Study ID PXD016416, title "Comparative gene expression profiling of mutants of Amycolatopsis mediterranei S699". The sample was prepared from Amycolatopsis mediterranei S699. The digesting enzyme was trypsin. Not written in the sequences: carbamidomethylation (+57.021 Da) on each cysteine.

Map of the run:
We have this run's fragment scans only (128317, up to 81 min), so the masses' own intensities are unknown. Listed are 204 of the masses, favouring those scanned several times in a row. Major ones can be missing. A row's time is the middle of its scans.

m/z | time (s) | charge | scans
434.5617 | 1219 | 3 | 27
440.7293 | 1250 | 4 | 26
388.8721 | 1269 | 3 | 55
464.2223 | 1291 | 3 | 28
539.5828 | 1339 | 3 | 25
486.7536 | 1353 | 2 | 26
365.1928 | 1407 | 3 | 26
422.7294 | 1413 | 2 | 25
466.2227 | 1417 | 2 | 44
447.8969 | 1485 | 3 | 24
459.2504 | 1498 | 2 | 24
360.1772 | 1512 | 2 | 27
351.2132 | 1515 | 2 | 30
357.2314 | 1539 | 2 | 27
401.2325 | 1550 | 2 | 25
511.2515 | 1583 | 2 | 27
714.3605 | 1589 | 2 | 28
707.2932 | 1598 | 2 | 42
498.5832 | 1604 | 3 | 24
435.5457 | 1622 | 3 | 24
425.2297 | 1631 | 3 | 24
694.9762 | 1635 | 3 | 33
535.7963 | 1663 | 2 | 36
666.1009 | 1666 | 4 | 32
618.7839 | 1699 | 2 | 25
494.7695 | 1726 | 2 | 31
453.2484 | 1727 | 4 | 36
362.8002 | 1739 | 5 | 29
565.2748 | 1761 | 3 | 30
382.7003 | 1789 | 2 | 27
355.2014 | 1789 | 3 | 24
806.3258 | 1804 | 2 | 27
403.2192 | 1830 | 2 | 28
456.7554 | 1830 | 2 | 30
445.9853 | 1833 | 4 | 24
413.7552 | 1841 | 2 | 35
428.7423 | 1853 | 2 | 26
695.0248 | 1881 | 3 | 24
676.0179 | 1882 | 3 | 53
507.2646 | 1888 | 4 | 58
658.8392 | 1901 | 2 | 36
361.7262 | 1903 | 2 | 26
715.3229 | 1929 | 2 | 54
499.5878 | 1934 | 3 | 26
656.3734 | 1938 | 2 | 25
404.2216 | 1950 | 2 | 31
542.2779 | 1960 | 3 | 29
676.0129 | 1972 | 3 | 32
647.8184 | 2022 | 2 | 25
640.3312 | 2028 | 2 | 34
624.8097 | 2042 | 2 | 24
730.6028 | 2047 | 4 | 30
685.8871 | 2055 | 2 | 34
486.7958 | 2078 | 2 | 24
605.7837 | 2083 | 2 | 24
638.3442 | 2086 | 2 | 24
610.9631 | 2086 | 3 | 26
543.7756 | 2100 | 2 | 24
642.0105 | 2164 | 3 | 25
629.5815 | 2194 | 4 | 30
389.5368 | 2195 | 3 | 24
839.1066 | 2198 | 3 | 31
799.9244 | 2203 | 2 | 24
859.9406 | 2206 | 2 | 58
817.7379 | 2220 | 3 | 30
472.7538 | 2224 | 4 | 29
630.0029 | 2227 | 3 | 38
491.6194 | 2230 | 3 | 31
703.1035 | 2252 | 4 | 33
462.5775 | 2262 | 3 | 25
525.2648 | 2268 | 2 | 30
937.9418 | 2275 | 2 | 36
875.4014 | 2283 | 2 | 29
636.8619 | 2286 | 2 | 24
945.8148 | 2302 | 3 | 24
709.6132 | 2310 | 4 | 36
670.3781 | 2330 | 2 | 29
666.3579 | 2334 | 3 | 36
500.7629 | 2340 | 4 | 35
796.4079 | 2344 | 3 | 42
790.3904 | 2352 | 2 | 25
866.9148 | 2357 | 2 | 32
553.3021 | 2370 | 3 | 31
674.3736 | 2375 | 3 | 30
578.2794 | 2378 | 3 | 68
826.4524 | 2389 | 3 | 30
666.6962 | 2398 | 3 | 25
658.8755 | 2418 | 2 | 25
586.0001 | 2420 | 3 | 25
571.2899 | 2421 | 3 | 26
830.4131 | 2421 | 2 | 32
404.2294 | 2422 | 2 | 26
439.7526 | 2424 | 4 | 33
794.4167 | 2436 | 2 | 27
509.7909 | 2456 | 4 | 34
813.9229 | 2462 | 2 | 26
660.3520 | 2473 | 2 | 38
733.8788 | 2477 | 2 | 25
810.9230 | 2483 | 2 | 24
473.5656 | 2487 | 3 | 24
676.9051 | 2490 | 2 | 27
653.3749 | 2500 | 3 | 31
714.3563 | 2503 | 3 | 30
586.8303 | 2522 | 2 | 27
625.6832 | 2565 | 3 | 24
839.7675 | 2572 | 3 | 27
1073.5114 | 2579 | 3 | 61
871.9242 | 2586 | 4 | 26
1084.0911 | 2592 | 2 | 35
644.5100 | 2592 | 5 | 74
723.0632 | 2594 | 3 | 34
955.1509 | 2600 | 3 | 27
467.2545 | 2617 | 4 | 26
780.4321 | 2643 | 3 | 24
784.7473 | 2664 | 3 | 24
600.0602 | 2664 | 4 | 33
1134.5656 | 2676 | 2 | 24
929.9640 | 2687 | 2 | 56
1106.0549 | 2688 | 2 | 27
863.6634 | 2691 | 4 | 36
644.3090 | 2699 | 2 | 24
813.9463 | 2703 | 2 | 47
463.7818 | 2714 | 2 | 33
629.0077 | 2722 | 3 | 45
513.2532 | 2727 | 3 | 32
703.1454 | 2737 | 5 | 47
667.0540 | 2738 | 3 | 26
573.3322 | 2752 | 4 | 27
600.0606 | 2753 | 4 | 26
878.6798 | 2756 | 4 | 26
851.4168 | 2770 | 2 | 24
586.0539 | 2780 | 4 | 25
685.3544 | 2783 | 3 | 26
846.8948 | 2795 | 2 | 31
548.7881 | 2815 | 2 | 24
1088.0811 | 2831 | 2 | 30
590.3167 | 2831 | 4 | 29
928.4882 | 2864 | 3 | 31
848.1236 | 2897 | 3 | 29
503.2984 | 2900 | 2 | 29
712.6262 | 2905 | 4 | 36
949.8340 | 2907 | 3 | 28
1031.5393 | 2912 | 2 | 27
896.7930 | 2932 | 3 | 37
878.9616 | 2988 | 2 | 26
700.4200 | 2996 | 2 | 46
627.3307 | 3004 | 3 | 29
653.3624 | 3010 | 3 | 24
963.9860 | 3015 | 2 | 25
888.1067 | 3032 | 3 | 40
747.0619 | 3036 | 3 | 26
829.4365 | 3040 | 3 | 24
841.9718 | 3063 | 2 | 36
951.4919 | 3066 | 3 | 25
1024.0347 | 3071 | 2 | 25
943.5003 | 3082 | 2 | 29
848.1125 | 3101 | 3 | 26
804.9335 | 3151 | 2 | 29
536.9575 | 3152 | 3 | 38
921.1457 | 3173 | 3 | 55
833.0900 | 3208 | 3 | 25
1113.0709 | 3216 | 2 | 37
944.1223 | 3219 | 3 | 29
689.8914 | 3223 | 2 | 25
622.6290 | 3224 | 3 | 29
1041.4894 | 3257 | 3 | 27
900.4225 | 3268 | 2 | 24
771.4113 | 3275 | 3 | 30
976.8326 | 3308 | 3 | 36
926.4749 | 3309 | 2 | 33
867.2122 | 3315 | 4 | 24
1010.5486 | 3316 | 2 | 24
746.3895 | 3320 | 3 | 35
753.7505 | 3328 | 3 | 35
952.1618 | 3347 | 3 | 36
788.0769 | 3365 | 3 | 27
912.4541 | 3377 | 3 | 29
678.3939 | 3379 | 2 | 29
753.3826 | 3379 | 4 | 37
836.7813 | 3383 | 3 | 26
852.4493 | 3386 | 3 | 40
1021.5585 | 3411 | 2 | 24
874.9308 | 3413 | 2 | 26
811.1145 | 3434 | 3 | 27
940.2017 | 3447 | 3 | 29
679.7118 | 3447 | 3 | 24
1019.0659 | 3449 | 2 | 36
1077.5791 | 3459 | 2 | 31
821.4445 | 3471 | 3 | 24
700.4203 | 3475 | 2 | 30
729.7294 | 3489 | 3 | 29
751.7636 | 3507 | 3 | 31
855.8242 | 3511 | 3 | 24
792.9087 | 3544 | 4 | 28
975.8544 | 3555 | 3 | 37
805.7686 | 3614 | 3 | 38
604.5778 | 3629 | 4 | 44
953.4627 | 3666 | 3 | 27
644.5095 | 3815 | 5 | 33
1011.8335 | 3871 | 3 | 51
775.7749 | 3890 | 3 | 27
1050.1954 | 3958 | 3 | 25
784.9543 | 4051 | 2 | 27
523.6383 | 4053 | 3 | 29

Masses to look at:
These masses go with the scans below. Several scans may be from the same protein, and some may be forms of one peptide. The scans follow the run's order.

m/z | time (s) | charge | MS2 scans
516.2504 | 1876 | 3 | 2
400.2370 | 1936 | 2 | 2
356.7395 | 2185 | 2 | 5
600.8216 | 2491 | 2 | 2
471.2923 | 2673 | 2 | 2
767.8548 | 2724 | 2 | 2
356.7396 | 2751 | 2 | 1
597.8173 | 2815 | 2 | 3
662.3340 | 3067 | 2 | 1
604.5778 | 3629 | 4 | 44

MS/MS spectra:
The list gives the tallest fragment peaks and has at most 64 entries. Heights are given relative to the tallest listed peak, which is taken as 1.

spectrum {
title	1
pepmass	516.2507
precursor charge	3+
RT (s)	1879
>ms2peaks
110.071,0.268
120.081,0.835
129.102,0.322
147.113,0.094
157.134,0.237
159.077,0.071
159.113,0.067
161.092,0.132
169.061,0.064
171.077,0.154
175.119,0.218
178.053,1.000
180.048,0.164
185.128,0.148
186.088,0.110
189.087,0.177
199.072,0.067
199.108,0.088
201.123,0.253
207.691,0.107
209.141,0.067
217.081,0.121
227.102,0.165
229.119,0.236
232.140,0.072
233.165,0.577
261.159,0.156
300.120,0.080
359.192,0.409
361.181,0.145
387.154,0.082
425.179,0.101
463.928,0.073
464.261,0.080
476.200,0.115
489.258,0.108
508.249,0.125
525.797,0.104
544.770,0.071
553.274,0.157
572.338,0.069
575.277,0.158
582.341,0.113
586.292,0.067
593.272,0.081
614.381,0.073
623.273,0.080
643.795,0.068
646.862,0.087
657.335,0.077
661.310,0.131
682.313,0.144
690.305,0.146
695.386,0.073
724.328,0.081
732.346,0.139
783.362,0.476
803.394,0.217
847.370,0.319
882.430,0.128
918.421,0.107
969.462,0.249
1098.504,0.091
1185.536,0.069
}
Fragment assignments: nothing assigned
Putative IDs: unknown

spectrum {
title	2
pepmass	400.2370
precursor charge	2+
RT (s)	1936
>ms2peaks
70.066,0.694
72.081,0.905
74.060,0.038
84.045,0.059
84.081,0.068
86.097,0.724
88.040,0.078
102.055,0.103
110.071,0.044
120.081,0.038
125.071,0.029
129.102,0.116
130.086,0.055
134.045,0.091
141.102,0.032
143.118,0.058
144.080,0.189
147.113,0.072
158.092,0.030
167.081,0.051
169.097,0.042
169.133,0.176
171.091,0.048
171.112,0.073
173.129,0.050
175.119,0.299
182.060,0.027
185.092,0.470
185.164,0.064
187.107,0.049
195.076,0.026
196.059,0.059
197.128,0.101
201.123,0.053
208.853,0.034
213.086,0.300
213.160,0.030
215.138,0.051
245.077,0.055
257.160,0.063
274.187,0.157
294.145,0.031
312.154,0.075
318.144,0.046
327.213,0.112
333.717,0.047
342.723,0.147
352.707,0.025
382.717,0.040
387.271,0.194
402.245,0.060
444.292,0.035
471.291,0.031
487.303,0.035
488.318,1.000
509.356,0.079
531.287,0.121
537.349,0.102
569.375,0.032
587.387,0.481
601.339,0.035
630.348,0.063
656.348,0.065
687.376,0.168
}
Fragment assignments:
175.12  y(1)+
274.19  y(2)+
387.27  y(3)+
488.32  y(4)+
587.39  y(5)+
342.72  y(6)++
213.09  b(2)+
312.15  b(3)+
158.09  y(1)-NH3+
257.16  y(2)-NH3+
471.29  y(4)-NH3+
569.38  y(5)-H2O+
333.72  y(6)-H2O++
195.08  b(2)-H2O+
294.15  b(3)-H2O+
88.04  a(1)+
185.09  a(2)+
169.13  internal PV-CO
173.13  internal VT-CO
185.16  internal LV-CO
197.13  internal PV
201.12  internal VT
213.16  internal LV
215.14  internal TL
70.07  immonium P
72.08  immonium V
74.06  immonium T
86.10  immonium L/I
Putative IDs:
- DPVTLVR: 99%

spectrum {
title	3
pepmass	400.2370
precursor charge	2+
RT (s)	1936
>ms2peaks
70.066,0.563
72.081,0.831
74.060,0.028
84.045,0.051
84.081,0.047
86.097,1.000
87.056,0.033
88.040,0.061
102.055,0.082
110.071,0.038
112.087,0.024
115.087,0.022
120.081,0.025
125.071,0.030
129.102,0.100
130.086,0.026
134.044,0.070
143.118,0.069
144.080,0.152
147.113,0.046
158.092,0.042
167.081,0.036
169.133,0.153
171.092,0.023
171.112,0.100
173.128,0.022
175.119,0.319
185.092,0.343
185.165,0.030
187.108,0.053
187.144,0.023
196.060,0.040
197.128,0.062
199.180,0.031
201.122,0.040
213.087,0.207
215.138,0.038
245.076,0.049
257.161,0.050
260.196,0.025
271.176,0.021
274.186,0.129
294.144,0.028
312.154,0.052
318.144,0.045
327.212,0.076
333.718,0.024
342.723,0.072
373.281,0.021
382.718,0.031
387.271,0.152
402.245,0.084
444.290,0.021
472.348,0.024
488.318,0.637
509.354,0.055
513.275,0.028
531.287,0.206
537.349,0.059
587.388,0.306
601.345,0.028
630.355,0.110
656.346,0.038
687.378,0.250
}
The same precursor as scan 2 and at about the same time. The peaks in common include that scan's b(2)+, b(3)+, y(1)+, y(2)+, y(3)+, y(4)+, y(5)+ and y(6)++.
Fragment assignments:
175.12  y(1)+
274.19  y(2)+
387.27  y(3)+
488.32  y(4)+
587.39  y(5)+
342.72  y(6)++
213.09  b(2)+
312.15  b(3)+
158.09  y(1)-NH3+
257.16  y(2)-NH3+
333.72  y(6)-H2O++
294.14  b(3)-H2O+
88.04  a(1)+
185.09  a(2)+
169.13  internal PV-CO
173.13  internal VT-CO
187.14  internal TL-CO
197.13  internal PV
201.12  internal VT
215.14  internal TL
70.07  immonium P
72.08  immonium V
74.06  immonium T
86.10  immonium L/I
112.09  immonium R-NH3
Putative IDs:
- DPVTLVR: 99%

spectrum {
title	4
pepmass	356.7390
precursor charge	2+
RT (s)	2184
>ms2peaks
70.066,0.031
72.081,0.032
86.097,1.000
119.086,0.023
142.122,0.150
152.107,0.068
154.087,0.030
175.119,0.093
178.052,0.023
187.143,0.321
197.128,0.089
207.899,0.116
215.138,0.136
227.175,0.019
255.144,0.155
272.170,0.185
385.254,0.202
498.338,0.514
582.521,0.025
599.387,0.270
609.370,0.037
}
Fragment assignments: nothing assigned
Putative IDs: none found

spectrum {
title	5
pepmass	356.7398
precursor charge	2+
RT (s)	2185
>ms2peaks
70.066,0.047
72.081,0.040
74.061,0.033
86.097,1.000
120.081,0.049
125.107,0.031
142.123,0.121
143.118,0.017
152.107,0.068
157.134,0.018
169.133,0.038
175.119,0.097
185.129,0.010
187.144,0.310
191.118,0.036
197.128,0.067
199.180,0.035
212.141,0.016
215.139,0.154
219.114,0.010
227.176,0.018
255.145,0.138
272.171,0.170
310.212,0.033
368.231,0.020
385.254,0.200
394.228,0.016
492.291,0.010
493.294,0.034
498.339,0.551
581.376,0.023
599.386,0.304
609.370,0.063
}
Fragment assignments: nothing assigned
Putative IDs: no reliable match

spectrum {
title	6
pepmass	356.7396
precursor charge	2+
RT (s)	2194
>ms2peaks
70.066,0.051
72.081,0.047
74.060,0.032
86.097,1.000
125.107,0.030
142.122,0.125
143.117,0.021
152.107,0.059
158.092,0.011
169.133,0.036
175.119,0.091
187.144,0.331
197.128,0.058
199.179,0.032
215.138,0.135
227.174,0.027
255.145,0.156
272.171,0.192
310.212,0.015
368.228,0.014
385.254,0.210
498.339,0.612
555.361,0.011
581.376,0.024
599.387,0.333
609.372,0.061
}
Fragment assignments: nothing assigned
Putative IDs: unassigned

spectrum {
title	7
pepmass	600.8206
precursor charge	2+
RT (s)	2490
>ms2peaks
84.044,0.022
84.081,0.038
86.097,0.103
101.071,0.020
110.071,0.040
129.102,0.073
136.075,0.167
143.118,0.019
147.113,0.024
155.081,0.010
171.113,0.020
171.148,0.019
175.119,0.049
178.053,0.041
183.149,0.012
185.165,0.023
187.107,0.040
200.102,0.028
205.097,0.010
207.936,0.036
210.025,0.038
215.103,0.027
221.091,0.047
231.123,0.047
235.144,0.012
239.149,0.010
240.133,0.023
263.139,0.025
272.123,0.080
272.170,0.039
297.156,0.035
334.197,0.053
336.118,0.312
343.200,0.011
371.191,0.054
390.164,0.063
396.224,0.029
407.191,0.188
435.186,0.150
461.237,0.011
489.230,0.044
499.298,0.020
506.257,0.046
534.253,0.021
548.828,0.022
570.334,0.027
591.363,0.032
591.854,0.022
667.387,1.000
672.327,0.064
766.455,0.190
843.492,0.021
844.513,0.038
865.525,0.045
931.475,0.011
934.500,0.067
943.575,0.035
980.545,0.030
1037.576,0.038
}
Fragment assignments:
175.12  y(1)+
272.17  y(2)+
499.30  y(4)+
570.33  y(5)+
667.39  y(6)+
334.20  y(6)++
766.46  y(7)+
865.53  y(8)+
980.55  y(9)+
1037.58  y(10)+
221.09  b(2)+
336.12  b(3)+
435.19  b(4)+
534.25  b(5)+
407.19  a(4)+
506.26  a(5)+
187.11  internal DV-CO
200.10  internal AQ
215.10  internal DV
272.12  internal GDV
297.16  internal PAQ
371.19  internal GDVV
396.22  internal VPAQ
84.04  immonium Q-NH3
101.07  immonium Q
136.08  immonium Y
Putative IDs:
- YGDVVPAQVPR: 99%

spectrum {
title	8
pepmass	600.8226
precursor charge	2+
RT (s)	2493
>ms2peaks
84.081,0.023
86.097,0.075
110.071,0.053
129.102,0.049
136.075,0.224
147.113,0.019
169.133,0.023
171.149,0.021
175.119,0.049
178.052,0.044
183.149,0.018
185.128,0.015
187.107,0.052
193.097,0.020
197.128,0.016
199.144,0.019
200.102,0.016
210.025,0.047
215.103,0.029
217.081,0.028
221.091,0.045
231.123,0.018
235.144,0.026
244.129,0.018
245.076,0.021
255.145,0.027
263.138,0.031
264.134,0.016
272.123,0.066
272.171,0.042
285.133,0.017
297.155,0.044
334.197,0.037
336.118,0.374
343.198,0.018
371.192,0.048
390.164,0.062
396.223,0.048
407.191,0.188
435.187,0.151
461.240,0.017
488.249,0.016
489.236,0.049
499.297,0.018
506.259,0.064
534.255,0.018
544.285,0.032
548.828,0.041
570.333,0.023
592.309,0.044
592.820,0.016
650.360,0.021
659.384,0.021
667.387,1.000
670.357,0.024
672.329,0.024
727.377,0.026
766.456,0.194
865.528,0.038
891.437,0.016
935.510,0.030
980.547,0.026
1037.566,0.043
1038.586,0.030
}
Same precursor as scan 7 and at about the same time. Recurring here: scan 7's y(4)+, y(5)+, y(6)+, y(6)++, y(7)+, y(8)+, y(9)+ and y(10)+.
Fragment assignments:
175.12  y(1)+
272.17  y(2)+
499.30  y(4)+
570.33  y(5)+
667.39  y(6)+
334.20  y(6)++
766.46  y(7)+
865.53  y(8)+
980.55  y(9)+
1037.57  y(10)+
221.09  b(2)+
336.12  b(3)+
435.19  b(4)+
534.26  b(5)+
255.15  y(2)-NH3+
650.36  y(6)-NH3+
193.10  a(2)+
407.19  a(4)+
506.26  a(5)+
592.31  precursor-NH3++
169.13  internal VP-CO
171.15  internal VV-CO
187.11  internal DV-CO
197.13  internal VP
199.14  internal VV
200.10  internal AQ
215.10  internal DV
272.12  internal GDV
297.16  internal PAQ
371.19  internal GDVV
396.22  internal VPAQ
136.08  immonium Y
Putative IDs:
- YGDVVPAQVPR: 99%

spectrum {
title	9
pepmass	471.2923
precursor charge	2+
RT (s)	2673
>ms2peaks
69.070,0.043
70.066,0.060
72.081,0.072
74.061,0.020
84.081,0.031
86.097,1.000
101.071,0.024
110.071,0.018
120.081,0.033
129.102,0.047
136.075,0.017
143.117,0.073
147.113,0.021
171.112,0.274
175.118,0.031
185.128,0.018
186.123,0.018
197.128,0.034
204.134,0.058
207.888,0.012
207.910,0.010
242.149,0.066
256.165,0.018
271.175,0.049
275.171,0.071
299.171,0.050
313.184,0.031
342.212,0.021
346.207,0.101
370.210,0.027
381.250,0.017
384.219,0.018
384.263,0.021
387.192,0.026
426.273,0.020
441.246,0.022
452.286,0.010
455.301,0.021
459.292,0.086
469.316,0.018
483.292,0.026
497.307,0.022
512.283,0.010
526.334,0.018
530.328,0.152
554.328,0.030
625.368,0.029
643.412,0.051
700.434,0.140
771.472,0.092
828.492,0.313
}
Fragment assignments:
147.11  y(1)+
204.13  y(2)+
275.17  y(3)+
346.21  y(4)+
459.29  y(5)+
530.33  y(6)+
643.41  y(7)+
700.43  y(8)+
771.47  y(9)+
828.49  y(10)+
171.11  b(2)+
242.15  b(3)+
299.17  b(4)+
483.29  b(6)+
129.10  y(1)-H2O+
186.12  y(2)-H2O+
143.12  a(2)+
271.18  a(4)+
185.13  internal LA
256.17  internal ALA
313.18  internal AGLA
84.08  immonium K-NH3
86.10  immonium L/I
Putative IDs:
- IGAGLALAAGK: 99%

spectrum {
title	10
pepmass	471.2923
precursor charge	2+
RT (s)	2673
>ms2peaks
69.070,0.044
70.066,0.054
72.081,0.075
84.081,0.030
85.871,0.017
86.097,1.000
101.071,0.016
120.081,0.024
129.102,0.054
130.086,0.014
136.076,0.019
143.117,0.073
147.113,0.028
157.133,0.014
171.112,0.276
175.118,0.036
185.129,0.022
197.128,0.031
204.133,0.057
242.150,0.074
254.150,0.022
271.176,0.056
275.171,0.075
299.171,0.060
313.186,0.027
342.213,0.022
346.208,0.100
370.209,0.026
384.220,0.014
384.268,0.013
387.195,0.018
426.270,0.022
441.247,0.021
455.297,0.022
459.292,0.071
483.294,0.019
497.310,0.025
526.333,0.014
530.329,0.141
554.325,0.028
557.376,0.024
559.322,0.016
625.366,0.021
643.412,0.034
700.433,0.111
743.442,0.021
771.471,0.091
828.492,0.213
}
The same precursor as scan 9 and at about the same time. The peaks in common include that scan's y(3)+, y(4)+, y(5)+, y(6)+, y(7)+, y(8)+, y(9)+ and y(10)+.
Fragment assignments:
147.11  y(1)+
204.13  y(2)+
275.17  y(3)+
346.21  y(4)+
459.29  y(5)+
530.33  y(6)+
643.41  y(7)+
700.43  y(8)+
771.47  y(9)+
828.49  y(10)+
171.11  b(2)+
242.15  b(3)+
299.17  b(4)+
483.29  b(6)+
129.10  y(1)-H2O+
130.09  y(1)-NH3+
143.12  a(2)+
271.18  a(4)+
455.30  a(6)+
157.13  internal LA-CO
185.13  internal LA
313.19  internal AGLA
84.08  immonium K-NH3
86.10  immonium L/I
Putative IDs:
- IGAGLALAAGK: 99%

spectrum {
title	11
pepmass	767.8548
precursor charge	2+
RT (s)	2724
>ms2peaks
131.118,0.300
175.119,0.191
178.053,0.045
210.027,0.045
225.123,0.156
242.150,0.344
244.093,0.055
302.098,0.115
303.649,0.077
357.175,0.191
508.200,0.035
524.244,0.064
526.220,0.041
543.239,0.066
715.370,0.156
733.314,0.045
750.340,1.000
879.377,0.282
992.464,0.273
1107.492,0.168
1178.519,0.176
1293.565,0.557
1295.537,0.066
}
Fragment assignments:
175.12  y(1)+
524.24  y(4)+
750.34  y(6)+
879.38  y(7)+
992.46  y(8)+
1107.49  y(9)+
1178.52  y(10)+
1293.57  y(11)+
242.15  b(2)+
357.18  b(3)+
543.24  b(5)+
733.31  y(6)-NH3+
225.12  b(2)-NH3+
244.09  internal QD
302.10  internal DAD
Putative IDs:
- LQDADLEPESFDR: 99%

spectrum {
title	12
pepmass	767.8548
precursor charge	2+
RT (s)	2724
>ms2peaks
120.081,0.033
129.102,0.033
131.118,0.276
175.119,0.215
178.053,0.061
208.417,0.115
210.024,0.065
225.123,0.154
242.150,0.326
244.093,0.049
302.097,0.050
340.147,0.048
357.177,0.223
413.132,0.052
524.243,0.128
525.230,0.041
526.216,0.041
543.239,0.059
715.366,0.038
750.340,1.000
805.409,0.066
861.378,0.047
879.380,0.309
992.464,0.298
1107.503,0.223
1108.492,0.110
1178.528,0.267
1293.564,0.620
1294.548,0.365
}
Same precursor as scan 11 and at about the same time. Recurring here: that scan's y(1)+, y(4)+, y(6)+, y(7)+, y(8)+, y(9)+, y(10)+ and y(11)+.
Fragment assignments:
175.12  y(1)+
524.24  y(4)+
750.34  y(6)+
879.38  y(7)+
992.46  y(8)+
1107.50  y(9)+
1178.53  y(10)+
1293.56  y(11)+
242.15  b(2)+
357.18  b(3)+
543.24  b(5)+
861.38  y(7)-H2O+
225.12  b(2)-NH3+
340.15  b(3)-NH3+
525.23  b(5)-H2O+
526.22  b(5)-NH3+
244.09  internal QD
302.10  internal DAD
120.08  immonium F
Putative IDs:
- LQDADLEPESFDR: 99%

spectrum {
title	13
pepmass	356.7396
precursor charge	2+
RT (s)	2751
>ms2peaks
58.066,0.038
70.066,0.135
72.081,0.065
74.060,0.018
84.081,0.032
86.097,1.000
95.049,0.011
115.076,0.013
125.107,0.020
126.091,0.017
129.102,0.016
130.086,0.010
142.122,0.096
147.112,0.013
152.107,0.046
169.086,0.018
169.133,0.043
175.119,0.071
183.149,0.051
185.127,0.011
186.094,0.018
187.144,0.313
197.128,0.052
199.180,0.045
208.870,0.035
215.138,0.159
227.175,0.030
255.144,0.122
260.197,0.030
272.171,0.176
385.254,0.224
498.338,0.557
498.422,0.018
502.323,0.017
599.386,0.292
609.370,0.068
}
Fragment assignments: nothing assigned
Putative IDs: unknown

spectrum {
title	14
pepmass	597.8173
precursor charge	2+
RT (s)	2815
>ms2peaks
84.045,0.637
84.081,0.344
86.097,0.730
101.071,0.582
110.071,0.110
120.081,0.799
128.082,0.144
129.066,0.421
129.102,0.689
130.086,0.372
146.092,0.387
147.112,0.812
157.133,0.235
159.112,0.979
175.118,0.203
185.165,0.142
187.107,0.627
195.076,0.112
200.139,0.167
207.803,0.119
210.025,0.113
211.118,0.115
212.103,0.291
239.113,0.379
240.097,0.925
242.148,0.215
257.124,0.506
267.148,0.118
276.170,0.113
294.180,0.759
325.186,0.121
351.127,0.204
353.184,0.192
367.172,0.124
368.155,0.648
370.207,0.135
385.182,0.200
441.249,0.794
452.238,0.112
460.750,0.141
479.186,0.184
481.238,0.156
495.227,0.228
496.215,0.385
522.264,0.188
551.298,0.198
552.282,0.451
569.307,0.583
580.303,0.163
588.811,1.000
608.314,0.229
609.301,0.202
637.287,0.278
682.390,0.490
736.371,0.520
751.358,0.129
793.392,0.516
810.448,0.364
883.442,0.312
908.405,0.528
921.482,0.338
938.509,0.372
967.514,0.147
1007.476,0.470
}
Fragment assignments:
147.11  y(1)+
294.18  y(2)+
441.25  y(3)+
569.31  y(4)+
682.39  y(5)+
810.45  y(6)+
938.51  y(7)+
257.12  b(2)+
385.18  b(3)+
129.10  y(1)-H2O+
130.09  y(1)-NH3+
276.17  y(2)-H2O+
551.30  y(4)-H2O+
552.28  y(4)-NH3+
921.48  y(7)-NH3+
239.11  b(2)-H2O+
240.10  b(2)-NH3+
367.17  b(3)-H2O+
368.16  b(3)-NH3+
495.23  b(4)-H2O+
496.22  b(4)-NH3+
608.31  b(5)-H2O+
609.30  b(5)-NH3+
736.37  b(6)-H2O+
883.44  b(7)-H2O+
101.07  a(1)+
588.81  precursor-H2O++
242.15  internal QI
370.21  internal QQI
84.05  immonium Q-NH3
84.08  immonium K-NH3
86.10  immonium L/I
120.08  immonium F
Putative IDs:
- QQQQIQFFK: 99%

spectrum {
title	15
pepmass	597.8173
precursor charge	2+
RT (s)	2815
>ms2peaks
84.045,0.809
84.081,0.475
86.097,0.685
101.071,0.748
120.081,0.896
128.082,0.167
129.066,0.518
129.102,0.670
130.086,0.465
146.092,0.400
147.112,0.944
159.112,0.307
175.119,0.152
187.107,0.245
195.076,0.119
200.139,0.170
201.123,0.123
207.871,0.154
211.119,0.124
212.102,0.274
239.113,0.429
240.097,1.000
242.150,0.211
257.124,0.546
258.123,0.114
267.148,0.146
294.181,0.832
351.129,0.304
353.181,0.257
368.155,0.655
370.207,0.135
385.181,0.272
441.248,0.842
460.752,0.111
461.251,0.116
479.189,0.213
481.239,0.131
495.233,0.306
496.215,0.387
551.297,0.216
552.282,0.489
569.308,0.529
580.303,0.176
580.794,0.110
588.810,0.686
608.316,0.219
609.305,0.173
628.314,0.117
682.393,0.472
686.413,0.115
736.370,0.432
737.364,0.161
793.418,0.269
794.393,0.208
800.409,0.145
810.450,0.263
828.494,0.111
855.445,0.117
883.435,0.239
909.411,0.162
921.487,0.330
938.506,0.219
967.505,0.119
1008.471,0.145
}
The same precursor as scan 14 and at about the same time. Recurring here: that scan's b(3)+, y(1)+, y(2)+, y(3)+, y(4)+, y(5)+, y(6)+ and y(7)+.
Fragment assignments:
147.11  y(1)+
294.18  y(2)+
441.25  y(3)+
569.31  y(4)+
682.39  y(5)+
810.45  y(6)+
938.51  y(7)+
257.12  b(2)+
385.18  b(3)+
129.10  y(1)-H2O+
130.09  y(1)-NH3+
551.30  y(4)-H2O+
552.28  y(4)-NH3+
793.42  y(6)-NH3+
921.49  y(7)-NH3+
239.11  b(2)-H2O+
240.10  b(2)-NH3+
368.16  b(3)-NH3+
495.23  b(4)-H2O+
496.22  b(4)-NH3+
608.32  b(5)-H2O+
736.37  b(6)-H2O+
883.44  b(7)-H2O+
101.07  a(1)+
588.81  precursor-H2O++
242.15  internal QI
370.21  internal QQI
84.05  immonium Q-NH3
84.08  immonium K-NH3
86.10  immonium L/I
120.08  immonium F
Putative IDs:
- QQQQIQFFK: 99%

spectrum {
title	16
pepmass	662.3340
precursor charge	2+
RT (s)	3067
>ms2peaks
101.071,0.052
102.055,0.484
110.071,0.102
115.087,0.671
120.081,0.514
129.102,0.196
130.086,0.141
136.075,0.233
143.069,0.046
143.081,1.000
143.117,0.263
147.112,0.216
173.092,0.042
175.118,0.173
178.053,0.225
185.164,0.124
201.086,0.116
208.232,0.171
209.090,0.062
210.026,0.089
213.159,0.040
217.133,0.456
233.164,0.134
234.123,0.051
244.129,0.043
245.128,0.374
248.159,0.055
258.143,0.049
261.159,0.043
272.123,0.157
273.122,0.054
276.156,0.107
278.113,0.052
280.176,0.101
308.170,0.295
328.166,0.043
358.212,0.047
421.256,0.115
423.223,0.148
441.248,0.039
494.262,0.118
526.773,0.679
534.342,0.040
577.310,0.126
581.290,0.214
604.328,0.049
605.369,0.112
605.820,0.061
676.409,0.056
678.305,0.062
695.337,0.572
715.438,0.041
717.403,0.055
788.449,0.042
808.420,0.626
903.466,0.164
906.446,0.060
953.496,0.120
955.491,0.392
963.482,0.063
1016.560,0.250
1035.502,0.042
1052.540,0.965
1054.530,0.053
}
Fragment assignments:
147.11  y(1)+
276.16  y(2)+
423.22  y(3)+
494.26  y(4)+
581.29  y(5)+
695.34  y(6)+
808.42  y(7)+
955.49  y(8)+
1052.54  y(9)+
526.77  y(9)++
143.08  b(2)+
272.12  b(3)+
129.10  y(1)-H2O+
130.09  y(1)-NH3+
258.14  y(2)-H2O+
678.31  y(6)-NH3+
1035.50  y(9)-NH3+
115.09  a(2)+
244.13  a(3)+
173.09  internal AE-CO
201.09  internal AE
217.13  internal PF-CO
233.16  internal FL-CO
245.13  internal PF
261.16  internal FL
358.21  internal PFL
102.06  immonium E
120.08  immonium F
Putative IDs:
- AAEPFLNSAFEK: 99%

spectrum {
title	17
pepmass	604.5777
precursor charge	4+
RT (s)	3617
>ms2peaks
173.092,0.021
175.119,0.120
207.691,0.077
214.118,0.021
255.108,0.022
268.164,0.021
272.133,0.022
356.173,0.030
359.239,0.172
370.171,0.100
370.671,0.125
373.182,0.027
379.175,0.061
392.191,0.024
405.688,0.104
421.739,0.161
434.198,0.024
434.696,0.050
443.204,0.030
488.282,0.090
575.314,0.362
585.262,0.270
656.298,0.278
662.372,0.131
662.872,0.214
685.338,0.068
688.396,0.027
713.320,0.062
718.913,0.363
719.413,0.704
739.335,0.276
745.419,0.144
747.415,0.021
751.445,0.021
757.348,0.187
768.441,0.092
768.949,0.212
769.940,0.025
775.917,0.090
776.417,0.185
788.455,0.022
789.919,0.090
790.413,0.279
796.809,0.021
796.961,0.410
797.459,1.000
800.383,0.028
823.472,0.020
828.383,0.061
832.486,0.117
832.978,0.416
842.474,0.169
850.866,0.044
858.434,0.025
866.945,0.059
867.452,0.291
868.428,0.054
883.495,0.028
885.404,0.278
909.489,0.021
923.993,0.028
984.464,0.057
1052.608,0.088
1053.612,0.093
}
Fragment assignments: nothing assigned
Putative IDs: none found

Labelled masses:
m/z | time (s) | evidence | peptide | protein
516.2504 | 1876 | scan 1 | unknown | -
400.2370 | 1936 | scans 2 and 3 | DPVTLVR | DoxX family protein (A0A9R0UGY9)
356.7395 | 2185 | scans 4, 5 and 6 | unknown | -
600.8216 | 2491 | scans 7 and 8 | YGDVVPAQVPR | DoxX family protein (A0A9R0UGY9)
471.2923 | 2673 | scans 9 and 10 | IGAGLALAAGK | DoxX family protein (A0A9R0UGY9)
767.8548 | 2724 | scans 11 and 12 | LQDADLEPESFDR | S-adenosylmethionine-dependent methyltransferase (A0A9R0P0F7)
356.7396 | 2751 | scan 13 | unknown | -
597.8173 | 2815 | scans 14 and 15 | QQQQIQFFK | DoxX family protein (A0A9R0UGY9)
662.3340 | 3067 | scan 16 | AAEPFLNSAFEK | DoxX family protein (A0A9R0UGY9)
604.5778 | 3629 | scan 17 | unknown | -

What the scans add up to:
- Scans 2, 3, 7, 8, 9, 10, 14, 15 and 16: 5 peptides of DoxX family protein (RAM_47365, A0A9R0UGY9). These scans cover residues 27-56, 63-73 and 106-114 of its 174 residues.